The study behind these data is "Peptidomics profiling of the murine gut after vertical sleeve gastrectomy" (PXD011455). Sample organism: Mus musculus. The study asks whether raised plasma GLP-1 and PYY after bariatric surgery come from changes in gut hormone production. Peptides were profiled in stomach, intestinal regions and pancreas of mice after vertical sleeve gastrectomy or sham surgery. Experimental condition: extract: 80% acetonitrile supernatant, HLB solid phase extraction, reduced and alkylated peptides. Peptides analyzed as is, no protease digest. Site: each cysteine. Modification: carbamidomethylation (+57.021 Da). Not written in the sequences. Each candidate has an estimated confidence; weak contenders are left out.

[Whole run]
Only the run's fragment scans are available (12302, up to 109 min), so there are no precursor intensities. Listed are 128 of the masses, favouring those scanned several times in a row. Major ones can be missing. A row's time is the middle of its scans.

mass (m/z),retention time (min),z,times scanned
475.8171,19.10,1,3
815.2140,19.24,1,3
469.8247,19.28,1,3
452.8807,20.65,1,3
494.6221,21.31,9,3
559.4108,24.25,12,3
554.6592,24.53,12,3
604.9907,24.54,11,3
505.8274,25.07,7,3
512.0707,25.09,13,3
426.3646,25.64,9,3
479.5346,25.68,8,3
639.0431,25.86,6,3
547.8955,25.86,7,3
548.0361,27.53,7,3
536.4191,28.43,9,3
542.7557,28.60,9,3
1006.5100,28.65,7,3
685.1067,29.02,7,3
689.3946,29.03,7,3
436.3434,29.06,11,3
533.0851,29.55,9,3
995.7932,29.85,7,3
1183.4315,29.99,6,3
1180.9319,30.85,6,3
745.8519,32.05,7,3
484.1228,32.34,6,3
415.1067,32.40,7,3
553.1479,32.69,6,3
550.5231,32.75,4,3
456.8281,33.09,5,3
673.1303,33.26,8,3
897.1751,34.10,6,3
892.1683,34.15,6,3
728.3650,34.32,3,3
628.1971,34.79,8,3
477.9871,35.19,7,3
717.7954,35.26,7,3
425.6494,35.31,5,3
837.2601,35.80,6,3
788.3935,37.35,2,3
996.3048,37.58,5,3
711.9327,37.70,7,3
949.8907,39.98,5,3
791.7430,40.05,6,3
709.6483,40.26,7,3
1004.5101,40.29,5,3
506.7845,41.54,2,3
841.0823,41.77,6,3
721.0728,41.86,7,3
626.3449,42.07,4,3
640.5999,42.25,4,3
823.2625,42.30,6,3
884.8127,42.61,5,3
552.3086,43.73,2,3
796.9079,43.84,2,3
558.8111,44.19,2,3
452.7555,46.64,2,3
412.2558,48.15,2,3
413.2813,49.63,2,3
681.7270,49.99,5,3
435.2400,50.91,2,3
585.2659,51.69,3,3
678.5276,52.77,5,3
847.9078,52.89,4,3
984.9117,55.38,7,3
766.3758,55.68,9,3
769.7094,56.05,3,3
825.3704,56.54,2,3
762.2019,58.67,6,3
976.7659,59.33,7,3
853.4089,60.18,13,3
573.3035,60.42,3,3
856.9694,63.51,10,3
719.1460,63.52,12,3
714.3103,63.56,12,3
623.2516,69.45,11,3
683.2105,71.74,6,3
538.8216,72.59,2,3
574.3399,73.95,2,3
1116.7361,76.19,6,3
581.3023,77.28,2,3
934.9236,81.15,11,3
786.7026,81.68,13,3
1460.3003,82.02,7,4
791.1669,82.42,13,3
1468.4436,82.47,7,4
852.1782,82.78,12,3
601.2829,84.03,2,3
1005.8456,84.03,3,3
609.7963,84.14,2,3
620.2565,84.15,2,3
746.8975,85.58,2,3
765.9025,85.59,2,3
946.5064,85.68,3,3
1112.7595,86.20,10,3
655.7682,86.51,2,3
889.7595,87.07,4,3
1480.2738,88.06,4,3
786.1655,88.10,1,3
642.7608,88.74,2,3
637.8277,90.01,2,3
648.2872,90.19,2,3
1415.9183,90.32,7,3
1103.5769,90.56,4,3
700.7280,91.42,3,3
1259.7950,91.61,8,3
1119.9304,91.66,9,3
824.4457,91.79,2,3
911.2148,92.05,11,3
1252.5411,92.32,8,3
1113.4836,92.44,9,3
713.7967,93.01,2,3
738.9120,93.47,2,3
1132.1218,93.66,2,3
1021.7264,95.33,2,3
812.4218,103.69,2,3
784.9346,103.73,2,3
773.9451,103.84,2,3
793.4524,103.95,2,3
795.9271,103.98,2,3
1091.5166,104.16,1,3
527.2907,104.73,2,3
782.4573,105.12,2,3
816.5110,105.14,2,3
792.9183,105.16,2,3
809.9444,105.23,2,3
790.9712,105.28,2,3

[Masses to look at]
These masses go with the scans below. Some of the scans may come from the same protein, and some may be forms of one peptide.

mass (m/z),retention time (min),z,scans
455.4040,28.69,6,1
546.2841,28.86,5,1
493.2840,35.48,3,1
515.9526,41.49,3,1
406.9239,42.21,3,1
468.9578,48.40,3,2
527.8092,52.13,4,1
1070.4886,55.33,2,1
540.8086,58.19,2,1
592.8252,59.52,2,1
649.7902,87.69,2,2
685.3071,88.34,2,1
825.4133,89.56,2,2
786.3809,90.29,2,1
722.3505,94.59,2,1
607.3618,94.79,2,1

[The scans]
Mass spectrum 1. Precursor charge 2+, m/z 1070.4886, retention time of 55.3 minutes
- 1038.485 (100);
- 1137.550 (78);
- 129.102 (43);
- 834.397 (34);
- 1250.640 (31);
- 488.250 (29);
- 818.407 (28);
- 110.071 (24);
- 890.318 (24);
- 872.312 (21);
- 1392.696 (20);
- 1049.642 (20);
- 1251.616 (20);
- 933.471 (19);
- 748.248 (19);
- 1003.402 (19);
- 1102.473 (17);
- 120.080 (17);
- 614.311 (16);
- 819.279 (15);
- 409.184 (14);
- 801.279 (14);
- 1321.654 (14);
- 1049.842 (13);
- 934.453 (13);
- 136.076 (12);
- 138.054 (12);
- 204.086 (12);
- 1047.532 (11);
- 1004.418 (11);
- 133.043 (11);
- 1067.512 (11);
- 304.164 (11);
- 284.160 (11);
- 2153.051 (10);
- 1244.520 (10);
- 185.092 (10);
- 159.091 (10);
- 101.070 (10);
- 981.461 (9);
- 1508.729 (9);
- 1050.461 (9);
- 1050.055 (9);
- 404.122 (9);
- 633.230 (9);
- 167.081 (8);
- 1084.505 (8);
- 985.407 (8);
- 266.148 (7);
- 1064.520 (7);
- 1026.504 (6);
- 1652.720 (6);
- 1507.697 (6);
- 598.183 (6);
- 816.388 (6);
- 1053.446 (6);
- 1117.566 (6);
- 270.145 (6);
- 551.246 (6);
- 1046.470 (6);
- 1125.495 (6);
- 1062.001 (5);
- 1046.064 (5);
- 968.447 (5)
Identified fragments: 101.070 Q immonium, 133.043 C(cam) immonium, 136.076 Y immonium, 159.091 W immonium, 167.081 internal SP-H2O, 185.092 internal SP, 266.148 internal PSV-H2O, 284.160 internal PSV, 304.164 y2, 404.122 internal CQD, 488.250 y4, 633.230 b6, 748.248 b7, 801.279 b8-H2O, 818.407 y7, 819.279 b8, 872.312 b9-H2O, 890.318 b9, 968.447 b19^2+, 981.461 y8, 985.407 b10-H2O, 1003.402 b10, 1038.485 y9, 1102.473 b11, 1137.550 y10, 1250.640 y11, 1321.654 y12, 1392.696 y13, 1652.720 b16
Call: ADGTCQDAAIVGYKDSPSVW, probability 99%

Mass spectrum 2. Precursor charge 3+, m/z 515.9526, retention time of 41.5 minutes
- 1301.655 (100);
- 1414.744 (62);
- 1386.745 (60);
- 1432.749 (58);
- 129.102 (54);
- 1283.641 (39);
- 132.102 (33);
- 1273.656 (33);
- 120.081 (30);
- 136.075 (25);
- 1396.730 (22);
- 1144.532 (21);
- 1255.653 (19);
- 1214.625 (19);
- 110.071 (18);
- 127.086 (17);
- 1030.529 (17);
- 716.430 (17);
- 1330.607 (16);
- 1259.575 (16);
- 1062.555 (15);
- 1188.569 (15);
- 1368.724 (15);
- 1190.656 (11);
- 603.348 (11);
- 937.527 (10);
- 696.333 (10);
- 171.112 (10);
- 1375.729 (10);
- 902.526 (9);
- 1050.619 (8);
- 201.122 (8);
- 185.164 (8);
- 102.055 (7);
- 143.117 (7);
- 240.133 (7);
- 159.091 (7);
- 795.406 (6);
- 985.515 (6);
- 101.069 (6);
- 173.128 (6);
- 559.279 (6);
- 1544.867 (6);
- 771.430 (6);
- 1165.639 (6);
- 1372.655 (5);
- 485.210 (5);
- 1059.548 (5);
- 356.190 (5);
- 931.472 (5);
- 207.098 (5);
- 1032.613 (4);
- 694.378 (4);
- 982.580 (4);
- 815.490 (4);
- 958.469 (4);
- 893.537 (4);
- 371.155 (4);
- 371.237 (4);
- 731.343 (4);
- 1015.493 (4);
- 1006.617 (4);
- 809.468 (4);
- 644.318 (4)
Identified fragments: 132.102 y1, 143.117 a2, 171.112 b2, 173.128 internal SL-CO, 201.122 internal SL, 356.190 b4, 603.348 y5, 644.318 b6, 716.430 y6, 731.343 b7, 815.490 y7, 902.526 y8, 1062.555 y9, 1190.656 y10, 1214.625 b11, 1273.656 a12, 1283.641 b12-H2O, 1301.655 b12, 1375.729 y12, 1386.745 a13, 1396.730 b13-H2O, 1414.744 b13, 1432.749 y13
Call: LGGQKCSVIRDSLL, probability 99%

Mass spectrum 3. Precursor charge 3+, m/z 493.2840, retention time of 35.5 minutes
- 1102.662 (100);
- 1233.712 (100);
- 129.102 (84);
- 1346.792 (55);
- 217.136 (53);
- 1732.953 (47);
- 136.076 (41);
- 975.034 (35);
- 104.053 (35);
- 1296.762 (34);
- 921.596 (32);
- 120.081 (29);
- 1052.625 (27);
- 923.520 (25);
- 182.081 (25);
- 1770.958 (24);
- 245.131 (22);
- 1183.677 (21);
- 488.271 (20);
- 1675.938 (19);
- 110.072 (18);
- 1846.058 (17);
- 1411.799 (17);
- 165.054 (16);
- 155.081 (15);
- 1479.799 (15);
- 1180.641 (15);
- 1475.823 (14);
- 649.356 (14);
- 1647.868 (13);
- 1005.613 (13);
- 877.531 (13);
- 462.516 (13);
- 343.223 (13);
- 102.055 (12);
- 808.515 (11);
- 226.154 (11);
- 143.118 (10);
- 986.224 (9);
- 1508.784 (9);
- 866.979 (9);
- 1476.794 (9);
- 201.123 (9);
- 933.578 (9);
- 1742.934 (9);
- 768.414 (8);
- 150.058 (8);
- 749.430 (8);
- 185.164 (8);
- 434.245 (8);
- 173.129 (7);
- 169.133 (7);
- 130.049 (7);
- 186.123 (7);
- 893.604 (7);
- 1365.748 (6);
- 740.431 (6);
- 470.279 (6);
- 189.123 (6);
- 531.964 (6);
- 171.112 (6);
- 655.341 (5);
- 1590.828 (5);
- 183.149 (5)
Identified fragments: 104.053 M immonium, 136.076 Y immonium, 182.081 y1, 217.136 a2, 226.154 internal PK, 245.131 b2, 470.279 internal LMPK, 749.430 y6, 877.531 y7, 1005.613 y8, 1102.662 y9, 1183.677 b10, 1233.712 y10, 1296.762 b11, 1346.792 y11
Call: MLMPKKNRIAIY, probability 99%

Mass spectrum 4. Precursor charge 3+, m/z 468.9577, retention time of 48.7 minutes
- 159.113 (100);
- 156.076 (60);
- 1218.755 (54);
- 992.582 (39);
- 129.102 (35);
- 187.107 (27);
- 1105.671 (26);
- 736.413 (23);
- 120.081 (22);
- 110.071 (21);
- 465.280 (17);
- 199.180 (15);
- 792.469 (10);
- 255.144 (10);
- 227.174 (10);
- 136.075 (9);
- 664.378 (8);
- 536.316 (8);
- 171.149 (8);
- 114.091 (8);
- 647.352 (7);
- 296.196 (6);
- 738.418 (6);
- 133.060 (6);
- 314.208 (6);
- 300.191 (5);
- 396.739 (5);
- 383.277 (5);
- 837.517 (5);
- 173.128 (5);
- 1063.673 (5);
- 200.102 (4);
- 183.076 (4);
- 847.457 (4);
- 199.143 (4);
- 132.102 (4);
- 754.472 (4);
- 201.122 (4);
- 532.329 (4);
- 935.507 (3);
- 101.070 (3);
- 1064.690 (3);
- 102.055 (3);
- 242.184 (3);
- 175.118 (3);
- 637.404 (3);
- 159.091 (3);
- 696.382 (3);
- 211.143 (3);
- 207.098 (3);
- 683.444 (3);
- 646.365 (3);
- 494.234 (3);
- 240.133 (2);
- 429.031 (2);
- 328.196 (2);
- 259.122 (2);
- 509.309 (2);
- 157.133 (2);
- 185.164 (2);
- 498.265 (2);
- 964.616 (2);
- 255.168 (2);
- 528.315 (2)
Identified fragments: 101.070 Q immonium, 110.071 H immonium, 156.076 y1, 159.113 a2, 173.128 internal IS-CO, 187.107 b2, 199.180 internal LI-CO, 200.102 internal QA, 201.122 internal IS, 211.143 internal PL, 227.174 internal LI, 242.184 internal LK, 255.144 y2, 296.196 internal LIS-H2O, 300.191 b3, 314.208 internal LIS, 328.196 internal KQA, 396.739 y7^2+, 465.280 y4, 536.316 y5, 647.352 y6-NH3, 664.378 y6, 792.469 y7, 992.582 y9, 1105.671 y10, 1218.755 y11
Call: SVLISLKQAPLVH, probability 99%

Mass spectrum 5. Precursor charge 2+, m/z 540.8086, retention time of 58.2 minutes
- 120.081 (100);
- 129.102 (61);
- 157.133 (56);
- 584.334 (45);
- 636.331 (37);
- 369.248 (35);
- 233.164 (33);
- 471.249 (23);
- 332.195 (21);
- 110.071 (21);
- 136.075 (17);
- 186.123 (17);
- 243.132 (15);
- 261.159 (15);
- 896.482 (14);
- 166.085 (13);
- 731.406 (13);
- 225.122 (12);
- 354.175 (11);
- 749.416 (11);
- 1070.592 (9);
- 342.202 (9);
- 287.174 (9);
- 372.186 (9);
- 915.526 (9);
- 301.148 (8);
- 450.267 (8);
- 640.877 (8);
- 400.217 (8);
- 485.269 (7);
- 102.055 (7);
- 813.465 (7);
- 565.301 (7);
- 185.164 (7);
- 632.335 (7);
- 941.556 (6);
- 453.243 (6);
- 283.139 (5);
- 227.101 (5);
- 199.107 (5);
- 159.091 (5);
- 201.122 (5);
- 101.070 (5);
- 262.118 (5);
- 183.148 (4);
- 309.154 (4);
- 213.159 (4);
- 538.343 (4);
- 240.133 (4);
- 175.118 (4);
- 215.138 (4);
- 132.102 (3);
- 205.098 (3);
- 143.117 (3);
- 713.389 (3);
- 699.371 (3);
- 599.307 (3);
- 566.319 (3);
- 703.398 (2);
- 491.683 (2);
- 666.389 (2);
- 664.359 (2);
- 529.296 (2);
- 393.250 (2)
Identified fragments: 120.081 F immonium, 157.133 a2, 166.085 y1, 301.148 internal DGK, 332.195 b3, 372.186 internal ADGK, 393.250 y3, 400.217 b8-NH3^2+, 450.267 y4, 636.331 y6, 731.406 y7-H2O, 749.416 y7, 896.482 y8, 915.526 b9
Call: AIFLADGKVF, probability 99%

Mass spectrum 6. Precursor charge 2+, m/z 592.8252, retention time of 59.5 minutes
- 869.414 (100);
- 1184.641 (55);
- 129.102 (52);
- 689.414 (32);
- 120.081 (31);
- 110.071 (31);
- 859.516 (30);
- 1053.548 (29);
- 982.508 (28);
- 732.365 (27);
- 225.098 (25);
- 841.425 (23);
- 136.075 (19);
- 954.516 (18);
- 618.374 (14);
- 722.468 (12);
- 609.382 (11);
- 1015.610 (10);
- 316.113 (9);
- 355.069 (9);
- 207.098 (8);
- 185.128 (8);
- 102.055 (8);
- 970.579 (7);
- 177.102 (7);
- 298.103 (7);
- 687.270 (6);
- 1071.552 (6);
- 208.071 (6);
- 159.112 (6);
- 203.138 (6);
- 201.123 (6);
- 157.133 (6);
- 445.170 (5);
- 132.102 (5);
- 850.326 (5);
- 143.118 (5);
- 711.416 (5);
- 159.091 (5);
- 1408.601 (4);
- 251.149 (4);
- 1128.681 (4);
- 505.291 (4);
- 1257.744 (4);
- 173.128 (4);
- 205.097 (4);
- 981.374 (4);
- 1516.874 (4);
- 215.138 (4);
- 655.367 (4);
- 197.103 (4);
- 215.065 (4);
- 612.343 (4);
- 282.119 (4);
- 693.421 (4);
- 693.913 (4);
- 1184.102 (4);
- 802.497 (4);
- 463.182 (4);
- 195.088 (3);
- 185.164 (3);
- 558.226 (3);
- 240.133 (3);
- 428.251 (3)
Identified fragments: 110.071 H immonium, 120.081 F immonium, 132.102 y1, 185.128 y2-H2O, 203.138 y2, 215.065 b2, 251.149 internal HI, 298.103 b3-H2O, 316.113 b3, 445.170 b4-H2O, 463.182 b4, 609.382 y5, 722.468 y6, 732.365 b6, 954.516 a8, 970.579 y8, 982.508 b8, 1053.548 b9, 1184.641 precursor
Call: (ac)-GDTFIRHIAL, probability 99%

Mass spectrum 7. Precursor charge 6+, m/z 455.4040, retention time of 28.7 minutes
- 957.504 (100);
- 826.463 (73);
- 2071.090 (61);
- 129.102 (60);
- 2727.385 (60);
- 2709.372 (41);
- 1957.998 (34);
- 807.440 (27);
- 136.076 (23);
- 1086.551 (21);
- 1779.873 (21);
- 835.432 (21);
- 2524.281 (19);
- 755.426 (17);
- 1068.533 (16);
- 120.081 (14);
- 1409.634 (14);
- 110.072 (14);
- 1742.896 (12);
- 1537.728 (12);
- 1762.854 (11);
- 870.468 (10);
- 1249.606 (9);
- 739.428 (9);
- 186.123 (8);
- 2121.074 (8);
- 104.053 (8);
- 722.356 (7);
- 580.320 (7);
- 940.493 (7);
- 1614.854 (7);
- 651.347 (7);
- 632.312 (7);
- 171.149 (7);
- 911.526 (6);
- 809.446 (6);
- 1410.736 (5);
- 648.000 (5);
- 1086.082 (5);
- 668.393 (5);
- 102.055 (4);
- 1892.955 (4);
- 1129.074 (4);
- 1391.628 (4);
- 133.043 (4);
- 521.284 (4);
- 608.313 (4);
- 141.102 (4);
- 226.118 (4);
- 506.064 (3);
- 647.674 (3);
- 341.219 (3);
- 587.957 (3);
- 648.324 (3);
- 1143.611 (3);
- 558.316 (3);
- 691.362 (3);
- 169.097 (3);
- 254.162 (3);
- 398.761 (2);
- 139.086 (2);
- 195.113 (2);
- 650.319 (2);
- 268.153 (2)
Identified fragments: 102.055 E immonium, 104.053 M immonium, 110.072 H immonium, 133.043 C(cam) immonium, 136.076 Y immonium, 169.097 b2-NH3, 186.123 b2, 341.219 internal LIN, 580.320 a6, 608.313 b6, 668.393 y5, 722.356 b8, 755.426 y6, 826.463 y7, 957.504 y8, 1068.533 y9-H2O, 1086.551 y9, 1129.074 y19^2+, 1249.606 y10, 1391.628 y11-H2O, 1409.634 y11, 1537.728 y12, 1762.854 y14-NH3, 1779.873 y14, 1892.955 y15, 2524.281 y22-H2O, 2727.385 precursor
Call: GKEGVHGGLINKKCYEMASHLRRS, probability 99%

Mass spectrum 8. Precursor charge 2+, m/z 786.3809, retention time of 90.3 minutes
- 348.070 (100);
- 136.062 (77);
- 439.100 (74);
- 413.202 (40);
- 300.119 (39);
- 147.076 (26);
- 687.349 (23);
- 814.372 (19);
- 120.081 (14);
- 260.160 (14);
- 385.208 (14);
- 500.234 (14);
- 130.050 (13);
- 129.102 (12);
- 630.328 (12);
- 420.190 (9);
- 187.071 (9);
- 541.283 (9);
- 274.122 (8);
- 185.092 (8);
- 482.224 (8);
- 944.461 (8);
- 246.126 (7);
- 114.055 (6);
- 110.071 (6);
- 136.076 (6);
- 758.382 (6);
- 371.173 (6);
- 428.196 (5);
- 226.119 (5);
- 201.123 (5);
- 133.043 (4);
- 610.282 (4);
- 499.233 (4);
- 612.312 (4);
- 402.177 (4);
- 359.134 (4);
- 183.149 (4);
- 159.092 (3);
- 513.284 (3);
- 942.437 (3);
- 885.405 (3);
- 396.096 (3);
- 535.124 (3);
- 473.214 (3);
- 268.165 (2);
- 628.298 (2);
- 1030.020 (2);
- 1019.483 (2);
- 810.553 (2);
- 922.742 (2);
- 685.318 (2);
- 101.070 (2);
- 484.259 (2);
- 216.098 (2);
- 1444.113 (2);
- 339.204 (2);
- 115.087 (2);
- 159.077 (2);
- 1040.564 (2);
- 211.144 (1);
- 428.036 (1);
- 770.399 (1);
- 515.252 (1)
Identified fragments: 101.070 Q immonium, 114.055 b1, 130.050 y1-NH3, 133.043 C(cam) immonium, 147.076 y1, 159.092 W immonium, 185.092 b2, 226.119 internal AGP, 260.160 y2, 268.165 internal GPL, 300.119 b3, 339.204 internal AGPL, 371.173 internal PLC, 385.208 a4, 402.177 y3-H2O, 413.202 b4, 420.190 y3, 428.196 internal GPLC, 473.214 internal SQWA, 482.224 b5-H2O, 484.259 internal PLCL, 500.234 b5, 610.282 b6-H2O, 628.298 b6, 630.328 y5, 687.349 y6, 758.382 y7, 814.372 b7, 885.405 b8, 942.437 b9, 944.461 y8
Call: (ac)-AADISQWAGPLCLQ, probability 99%

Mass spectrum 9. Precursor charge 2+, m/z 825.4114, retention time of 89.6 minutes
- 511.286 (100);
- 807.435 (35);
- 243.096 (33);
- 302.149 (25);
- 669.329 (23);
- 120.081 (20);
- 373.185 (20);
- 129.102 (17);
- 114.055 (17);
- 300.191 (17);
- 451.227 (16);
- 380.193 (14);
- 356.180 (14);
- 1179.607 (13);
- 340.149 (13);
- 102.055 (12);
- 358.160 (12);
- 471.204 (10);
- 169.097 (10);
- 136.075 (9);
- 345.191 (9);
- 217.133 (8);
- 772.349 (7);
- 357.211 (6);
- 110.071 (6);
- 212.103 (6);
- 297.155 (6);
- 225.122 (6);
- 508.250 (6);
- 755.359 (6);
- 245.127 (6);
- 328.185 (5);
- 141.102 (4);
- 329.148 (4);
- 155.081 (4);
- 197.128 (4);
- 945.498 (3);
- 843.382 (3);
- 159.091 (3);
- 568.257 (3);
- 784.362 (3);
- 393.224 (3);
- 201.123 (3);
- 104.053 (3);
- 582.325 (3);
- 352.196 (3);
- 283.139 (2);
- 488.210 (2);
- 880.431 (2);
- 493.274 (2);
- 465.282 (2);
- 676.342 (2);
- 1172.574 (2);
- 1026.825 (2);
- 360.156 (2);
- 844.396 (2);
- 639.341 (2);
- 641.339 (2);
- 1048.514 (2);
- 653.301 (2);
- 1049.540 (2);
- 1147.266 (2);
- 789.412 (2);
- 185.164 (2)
Identified fragments: 102.055 E immonium, 114.055 b1, 120.081 F immonium, 141.102 internal AP-CO, 155.081 internal PG, 169.097 internal AP, 212.103 internal PGG, 217.133 internal PF-CO, 243.096 b2, 245.127 internal PF, 283.139 internal GAPG, 297.155 internal GAPA, 300.191 y3, 302.149 internal PFG, 328.185 a3, 340.149 internal ELD-H2O, 356.180 b3, 357.211 y4, 358.160 internal ELD, 360.156 internal DPF, 373.185 internal PFGA, 380.193 internal PGGPA, 451.227 internal PAGAPG, 471.204 b4, 511.286 y6, 568.257 b5, 582.325 y7, 639.341 y8, 772.349 b7, 807.435 y10, 843.382 b8, 1179.607 y14
Call: (ac)-AELDPFGAPAGAPGGPAL, probability 99%

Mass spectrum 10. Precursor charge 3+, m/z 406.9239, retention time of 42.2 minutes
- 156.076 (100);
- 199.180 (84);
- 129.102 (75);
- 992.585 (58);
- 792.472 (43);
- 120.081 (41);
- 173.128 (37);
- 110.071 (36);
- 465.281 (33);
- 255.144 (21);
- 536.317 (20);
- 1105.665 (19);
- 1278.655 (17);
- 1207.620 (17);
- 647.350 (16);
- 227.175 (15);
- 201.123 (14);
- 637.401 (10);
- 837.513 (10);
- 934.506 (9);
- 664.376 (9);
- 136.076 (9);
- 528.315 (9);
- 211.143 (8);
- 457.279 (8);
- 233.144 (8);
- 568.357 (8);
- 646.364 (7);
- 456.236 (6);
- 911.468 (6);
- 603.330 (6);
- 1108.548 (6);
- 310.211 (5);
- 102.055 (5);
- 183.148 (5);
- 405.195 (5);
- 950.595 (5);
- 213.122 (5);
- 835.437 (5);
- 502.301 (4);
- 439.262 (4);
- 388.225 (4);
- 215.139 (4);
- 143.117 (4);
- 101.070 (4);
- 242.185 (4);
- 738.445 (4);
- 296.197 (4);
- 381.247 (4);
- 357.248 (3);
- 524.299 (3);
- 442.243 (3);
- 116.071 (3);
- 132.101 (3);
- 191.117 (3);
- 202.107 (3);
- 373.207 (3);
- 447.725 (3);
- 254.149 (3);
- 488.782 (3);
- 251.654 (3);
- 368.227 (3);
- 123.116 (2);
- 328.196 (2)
Compared with scan 4, this peptide measures about 186.10 Da lighter. Recurring here: that scan's y1, y2, y4, y5, y6, y7, y9 and y10.
Identified fragments: 101.070 Q immonium, 110.071 H immonium, 156.076 y1, 173.128 internal IS-CO, 183.148 internal PL-CO, 199.180 a2, 201.123 internal IS, 211.143 internal PL, 227.175 b2, 233.144 y4^2+, 242.185 internal LK, 255.144 y2, 296.197 b3-H2O, 310.211 internal PLV, 328.196 internal KQA, 368.227 y3, 381.247 internal APLV, 388.225 y7-NH3^2+, 465.281 y4, 536.317 y5, 647.350 y6-NH3, 664.376 y6, 792.472 y7, 992.585 y9, 1105.665 y10
Call: LISLKQAPLVH, probability 99%

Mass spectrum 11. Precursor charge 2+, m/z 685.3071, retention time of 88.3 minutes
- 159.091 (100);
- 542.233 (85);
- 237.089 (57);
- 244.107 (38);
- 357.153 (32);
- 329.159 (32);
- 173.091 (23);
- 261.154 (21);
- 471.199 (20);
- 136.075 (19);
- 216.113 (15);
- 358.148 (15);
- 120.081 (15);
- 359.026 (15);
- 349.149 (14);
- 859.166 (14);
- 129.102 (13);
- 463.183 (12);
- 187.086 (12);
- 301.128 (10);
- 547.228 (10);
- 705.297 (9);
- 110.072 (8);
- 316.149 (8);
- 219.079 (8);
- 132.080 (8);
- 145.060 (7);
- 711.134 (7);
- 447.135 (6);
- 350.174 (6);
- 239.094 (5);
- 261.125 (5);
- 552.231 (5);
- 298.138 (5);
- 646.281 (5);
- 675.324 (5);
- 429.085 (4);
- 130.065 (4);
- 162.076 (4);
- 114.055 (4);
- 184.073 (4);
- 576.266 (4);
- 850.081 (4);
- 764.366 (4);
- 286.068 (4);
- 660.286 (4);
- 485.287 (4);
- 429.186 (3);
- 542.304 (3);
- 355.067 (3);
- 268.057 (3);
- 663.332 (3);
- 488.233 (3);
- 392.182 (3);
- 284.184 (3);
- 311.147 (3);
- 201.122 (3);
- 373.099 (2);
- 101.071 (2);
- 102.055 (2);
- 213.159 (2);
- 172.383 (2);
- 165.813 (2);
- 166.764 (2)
Identified fragments: 114.055 b1, 136.075 Y immonium, 159.091 W immonium, 173.091 y2-CH4SO, 201.122 internal SL, 216.113 internal GW-CO, 219.079 y2-H2O, 237.089 y2, 244.107 internal GW, 261.125 internal LM(ox), 298.138 internal IDS-H2O, 301.128 internal WN, 316.149 internal IDS, 329.159 a3, 349.149 internal NAY, 350.174 y3, 357.153 b3, 358.148 internal GWN, 392.182 internal YID, 429.186 internal GWNA, 463.183 internal DSLM(ox), 471.199 b4, 488.233 y5-CH4SO, 542.233 b5, 552.231 y5, 705.297 b6
Call: (ac)-AGWNAYIDSLM(ox)A, probability 99%

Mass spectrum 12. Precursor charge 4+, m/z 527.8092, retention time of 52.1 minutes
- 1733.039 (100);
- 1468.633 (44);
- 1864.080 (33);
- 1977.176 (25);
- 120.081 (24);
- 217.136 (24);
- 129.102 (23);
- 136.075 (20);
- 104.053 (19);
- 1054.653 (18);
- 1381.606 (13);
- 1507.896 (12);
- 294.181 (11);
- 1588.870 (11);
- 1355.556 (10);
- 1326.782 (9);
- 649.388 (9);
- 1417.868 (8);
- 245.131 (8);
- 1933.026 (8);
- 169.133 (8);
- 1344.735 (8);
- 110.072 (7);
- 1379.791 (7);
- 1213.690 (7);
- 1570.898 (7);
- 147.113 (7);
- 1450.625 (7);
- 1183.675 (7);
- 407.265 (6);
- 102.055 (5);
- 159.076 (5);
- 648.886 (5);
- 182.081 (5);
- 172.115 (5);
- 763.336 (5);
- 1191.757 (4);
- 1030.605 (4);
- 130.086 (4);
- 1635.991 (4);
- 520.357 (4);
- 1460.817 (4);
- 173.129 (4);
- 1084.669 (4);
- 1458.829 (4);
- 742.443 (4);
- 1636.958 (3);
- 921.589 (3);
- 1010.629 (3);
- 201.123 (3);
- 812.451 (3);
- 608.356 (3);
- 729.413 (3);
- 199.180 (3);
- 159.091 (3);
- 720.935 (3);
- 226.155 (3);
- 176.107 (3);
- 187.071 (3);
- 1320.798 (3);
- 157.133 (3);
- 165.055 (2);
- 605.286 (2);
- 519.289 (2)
Compared with scan 3, this peptide measures about 630.38 Da heavier. The peaks in common include scan 3's b2 and b10. Moved by the same mass: scan 3's y1 to 812.451 (y6 here), y6 to 1379.791 (y11 here), y7 to 1507.896 (y12 here), y8 to 1635.991 (y13 here), y9 to 1733.039 (y14 here).
Identified fragments: 102.055 E immonium, 104.053 M immonium, 120.081 F immonium, 129.102 y1-H2O, 130.086 y1-NH3, 136.075 Y immonium, 147.113 y1, 217.136 a2, 226.155 internal PK, 245.131 b2, 294.181 y2, 407.265 y3, 648.886 b11^2+, 649.388 y5, 729.413 b6, 812.451 y6, 1183.675 b10, 1379.791 y11, 1507.896 y12, 1588.870 b13, 1635.991 y13, 1733.039 y14, 1864.080 y15, 1977.176 y16
Call: MLMPKKNRIAIYELLFK, probability 99%

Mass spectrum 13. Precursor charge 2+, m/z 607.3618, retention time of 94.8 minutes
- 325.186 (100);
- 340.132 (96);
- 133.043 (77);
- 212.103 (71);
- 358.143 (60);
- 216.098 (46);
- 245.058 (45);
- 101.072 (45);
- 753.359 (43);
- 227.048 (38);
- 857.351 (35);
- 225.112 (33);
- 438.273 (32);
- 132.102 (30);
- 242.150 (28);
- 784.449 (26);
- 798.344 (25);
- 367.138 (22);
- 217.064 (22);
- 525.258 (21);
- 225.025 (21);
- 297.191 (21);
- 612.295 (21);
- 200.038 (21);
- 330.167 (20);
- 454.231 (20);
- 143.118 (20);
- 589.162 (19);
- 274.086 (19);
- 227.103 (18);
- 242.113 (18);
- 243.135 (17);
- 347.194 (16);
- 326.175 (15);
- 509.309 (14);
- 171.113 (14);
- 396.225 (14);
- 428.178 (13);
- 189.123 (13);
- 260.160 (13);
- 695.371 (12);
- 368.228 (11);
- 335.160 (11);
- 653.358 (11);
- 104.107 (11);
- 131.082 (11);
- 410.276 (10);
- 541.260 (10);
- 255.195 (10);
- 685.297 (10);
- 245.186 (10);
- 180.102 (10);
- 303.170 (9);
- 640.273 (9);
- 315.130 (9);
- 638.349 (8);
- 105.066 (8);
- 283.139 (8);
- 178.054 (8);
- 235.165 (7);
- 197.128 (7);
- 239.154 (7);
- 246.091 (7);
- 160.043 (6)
Identified fragments: 132.102 y1, 242.150 b3, 245.186 y2, 410.276 a5, 438.273 b5, 653.358 b8
Call: ALGVPGTGKSTLL, probability 25%; PNLIRRFQGL, probability 25%
The evidence is split between these peptides.

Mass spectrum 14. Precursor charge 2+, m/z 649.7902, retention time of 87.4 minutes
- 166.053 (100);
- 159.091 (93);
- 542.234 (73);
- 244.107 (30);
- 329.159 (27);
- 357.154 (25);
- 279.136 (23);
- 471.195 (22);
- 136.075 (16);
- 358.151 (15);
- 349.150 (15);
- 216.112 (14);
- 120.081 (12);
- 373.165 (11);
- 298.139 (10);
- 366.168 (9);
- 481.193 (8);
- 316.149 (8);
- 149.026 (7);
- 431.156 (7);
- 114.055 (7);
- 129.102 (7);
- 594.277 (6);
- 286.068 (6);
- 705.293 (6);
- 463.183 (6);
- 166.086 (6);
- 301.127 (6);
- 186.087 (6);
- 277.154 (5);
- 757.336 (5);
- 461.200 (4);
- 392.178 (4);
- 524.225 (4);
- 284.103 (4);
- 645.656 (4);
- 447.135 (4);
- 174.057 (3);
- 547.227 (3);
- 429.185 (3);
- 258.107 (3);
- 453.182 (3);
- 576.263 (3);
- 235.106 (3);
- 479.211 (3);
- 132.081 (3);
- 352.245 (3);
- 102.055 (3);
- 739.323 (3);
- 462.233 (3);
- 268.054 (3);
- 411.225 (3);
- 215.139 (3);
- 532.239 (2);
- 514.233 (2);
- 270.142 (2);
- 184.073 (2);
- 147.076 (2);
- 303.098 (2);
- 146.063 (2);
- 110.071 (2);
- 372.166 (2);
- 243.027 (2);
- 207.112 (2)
Relative to scan 11, the neutral mass is about 71.03 Da lighter. Recurring here: scan 11's b1, b3, b4, b5 and b6. Shifted by that mass: scan 11's y2 to 166.053 (y1 here), y3 to 279.136 (y2 here), y5 to 481.193 (y4 here).
Identified fragments: 102.055 y1-CH4SO, 114.055 b1, 136.075 Y immonium, 159.091 W immonium, 166.053 y1, 186.087 internal NA, 207.112 internal AY-CO, 215.139 y2-CH4SO, 216.112 internal GW-CO, 235.106 internal AY, 244.107 internal GW, 277.154 internal YI, 279.136 y2, 298.139 internal IDS-H2O, 301.127 internal WN, 316.149 internal IDS, 329.159 a3, 349.150 internal NAY, 357.154 b3, 358.151 internal GWN, 366.168 y3, 372.166 internal WNA, 392.178 internal YID, 429.185 internal GWNA, 453.182 b4-H2O, 462.233 internal NAYI, 463.183 y4-H2O, 471.195 b4, 479.211 internal YIDS, 481.193 y4, 524.225 b5-H2O, 542.234 b5, 576.263 y5-H2O, 594.277 y5, 705.293 b6, 739.323 y6-H2O, 757.336 y6
Call: (ac)-AGWNAYIDSLM(ox), probability 99%

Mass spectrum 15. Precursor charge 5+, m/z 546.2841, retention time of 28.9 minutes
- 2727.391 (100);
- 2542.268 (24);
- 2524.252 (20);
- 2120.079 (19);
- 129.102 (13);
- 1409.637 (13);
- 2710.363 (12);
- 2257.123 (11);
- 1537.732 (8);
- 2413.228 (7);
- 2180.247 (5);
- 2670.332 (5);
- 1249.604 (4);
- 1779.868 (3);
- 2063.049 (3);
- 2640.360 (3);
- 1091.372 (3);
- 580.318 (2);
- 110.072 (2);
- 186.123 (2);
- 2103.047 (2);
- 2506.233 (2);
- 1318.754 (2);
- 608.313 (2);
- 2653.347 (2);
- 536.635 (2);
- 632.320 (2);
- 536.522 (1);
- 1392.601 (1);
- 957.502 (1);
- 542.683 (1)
The same neutral mass as scan 7, in a different charge state and at about the same time. The peaks in common include that scan's b2, b6, y8, y10, y11, y12 and y14.
Identified fragments: 110.072 H immonium, 186.123 b2, 542.683 precursor-H2O^5+, 580.318 a6, 608.313 b6, 957.502 y8, 1249.604 y10, 1318.754 b13, 1392.601 y11-NH3, 1409.637 y11, 1537.732 y12, 1779.868 y14, 2063.049 y17, 2103.047 y18-NH3, 2120.079 y18, 2257.123 y19, 2413.228 y21, 2524.252 y22-H2O, 2542.268 y22, 2653.347 y23-NH3, 2727.391 precursor
Call: GKEGVHGGLINKKCYEMASHLRRS, probability 90%

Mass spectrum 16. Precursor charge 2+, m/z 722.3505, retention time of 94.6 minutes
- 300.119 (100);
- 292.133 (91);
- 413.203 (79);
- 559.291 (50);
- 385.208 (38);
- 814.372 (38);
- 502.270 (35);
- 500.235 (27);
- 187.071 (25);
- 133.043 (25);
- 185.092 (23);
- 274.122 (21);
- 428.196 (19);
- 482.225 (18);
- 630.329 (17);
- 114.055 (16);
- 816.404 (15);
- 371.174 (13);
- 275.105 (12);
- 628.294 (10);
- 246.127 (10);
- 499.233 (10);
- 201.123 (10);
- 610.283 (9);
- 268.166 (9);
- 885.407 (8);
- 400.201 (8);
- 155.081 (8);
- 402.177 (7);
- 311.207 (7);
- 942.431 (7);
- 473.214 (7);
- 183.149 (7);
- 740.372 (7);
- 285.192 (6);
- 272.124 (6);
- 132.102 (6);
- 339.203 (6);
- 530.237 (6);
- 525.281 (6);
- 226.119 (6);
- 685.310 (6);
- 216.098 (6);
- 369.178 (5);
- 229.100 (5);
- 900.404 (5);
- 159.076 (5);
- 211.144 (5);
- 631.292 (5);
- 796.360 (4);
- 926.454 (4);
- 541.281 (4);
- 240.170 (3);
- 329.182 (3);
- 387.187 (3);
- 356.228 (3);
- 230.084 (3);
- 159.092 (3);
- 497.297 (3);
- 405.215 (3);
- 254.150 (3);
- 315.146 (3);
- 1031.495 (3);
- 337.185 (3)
Against scan 8, this peptide measures about 128.06 Da lighter. The peaks in common include scan 8's b2, b3, b4, b5, b6, b7, b8 and b9. Shifted by that mass: scan 8's y2 to 132.102 (y1 here), y3 to 292.133 (y2 here), y5 to 502.270 (y4 here), y6 to 559.291 (y5 here), y7 to 630.329 (y6 here).
Identified fragments: 114.055 b1, 132.102 y1, 133.043 C(cam) immonium, 155.081 internal GP, 159.076 internal AD-CO, 159.092 W immonium, 183.149 internal PL-CO, 185.092 b2, 187.071 internal AD, 201.123 internal IS, 211.144 internal PL, 216.098 internal SQ, 226.119 internal AGP, 268.166 internal GPL, 272.124 a3, 274.122 y2-H2O, 292.133 y2, 300.119 b3, 315.146 internal QW, 329.182 internal ISQ, 339.203 internal AGPL, 371.174 internal PLC, 385.208 a4, 387.187 internal ADIS, 402.177 internal SQW, 405.215 y3, 413.203 b4, 428.196 internal GPLC, 473.214 internal SQWA, 482.225 b5-H2O, 500.235 b5, 502.270 y4, 559.291 y5, 610.283 b6-H2O, 628.294 b6, 630.329 y6, 796.360 b7-H2O, 814.372 b7, 816.404 y7, 885.407 b8, 942.431 b9, 1031.495 y9
Call: (ac)-AADISQWAGPLCL, probability 99%

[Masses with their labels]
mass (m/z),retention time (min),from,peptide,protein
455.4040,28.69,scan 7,GKEGVHGGLINKKCYEMASHLRRS,Pfn1
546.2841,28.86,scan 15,GKEGVHGGLINKKCYEMASHLRRS,Pfn1
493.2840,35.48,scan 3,MLMPKKNRIAIY,Rps10
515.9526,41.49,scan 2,LGGQKCSVIRDSLL,Pfn1
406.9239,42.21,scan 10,LISLKQAPLVH,Clta
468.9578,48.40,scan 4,SVLISLKQAPLVH,Clta
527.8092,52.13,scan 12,MLMPKKNRIAIYELLFK,Rps10
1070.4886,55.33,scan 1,ADGTCQDAAIVGYKDSPSVW,Pfn1
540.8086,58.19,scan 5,AIFLADGKVF,Coro1b
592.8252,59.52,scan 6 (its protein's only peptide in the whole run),(ac)-GDTFIRHIAL,Ncf1 (rests on one peptide)
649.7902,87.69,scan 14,(ac)-AGWNAYIDSLM(ox),Pfn1
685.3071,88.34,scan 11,(ac)-AGWNAYIDSLM(ox)A,Pfn1
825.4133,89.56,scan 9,(ac)-AELDPFGAPAGAPGGPAL,Clta
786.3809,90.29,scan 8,(ac)-AADISQWAGPLCLQ,Pebp1
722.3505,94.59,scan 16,(ac)-AADISQWAGPLCL,Pebp1
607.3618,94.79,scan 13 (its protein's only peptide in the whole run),ALGVPGTGKSTLL (only a guess),"Urgcp, if the peptide is right (rests on one peptide)"

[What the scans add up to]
- Scans 1, 2, 7, 11, 14 and 15: 5 peptides of Profilin-1 (Pfn1, P62962). These scans cover residues 2-32, 66-79 and 115-138 of its 140 residues.
- Scans 3 and 12: 2 peptides of Small ribosomal subunit protein eS10 (Rps10, P63325). These scans cover residues 1-17 of its 165 residues.
- Scans 4, 9 and 10: 3 peptides of Clathrin light chain A (Clta, O08585). These scans cover residues 2-19 and 223-235 of its 235 residues.
- Scans 8 and 16: 2 peptides of Phosphatidylethanolamine-binding protein 1 (Pebp1, P70296). These scans cover residues 2-15 of its 187 residues.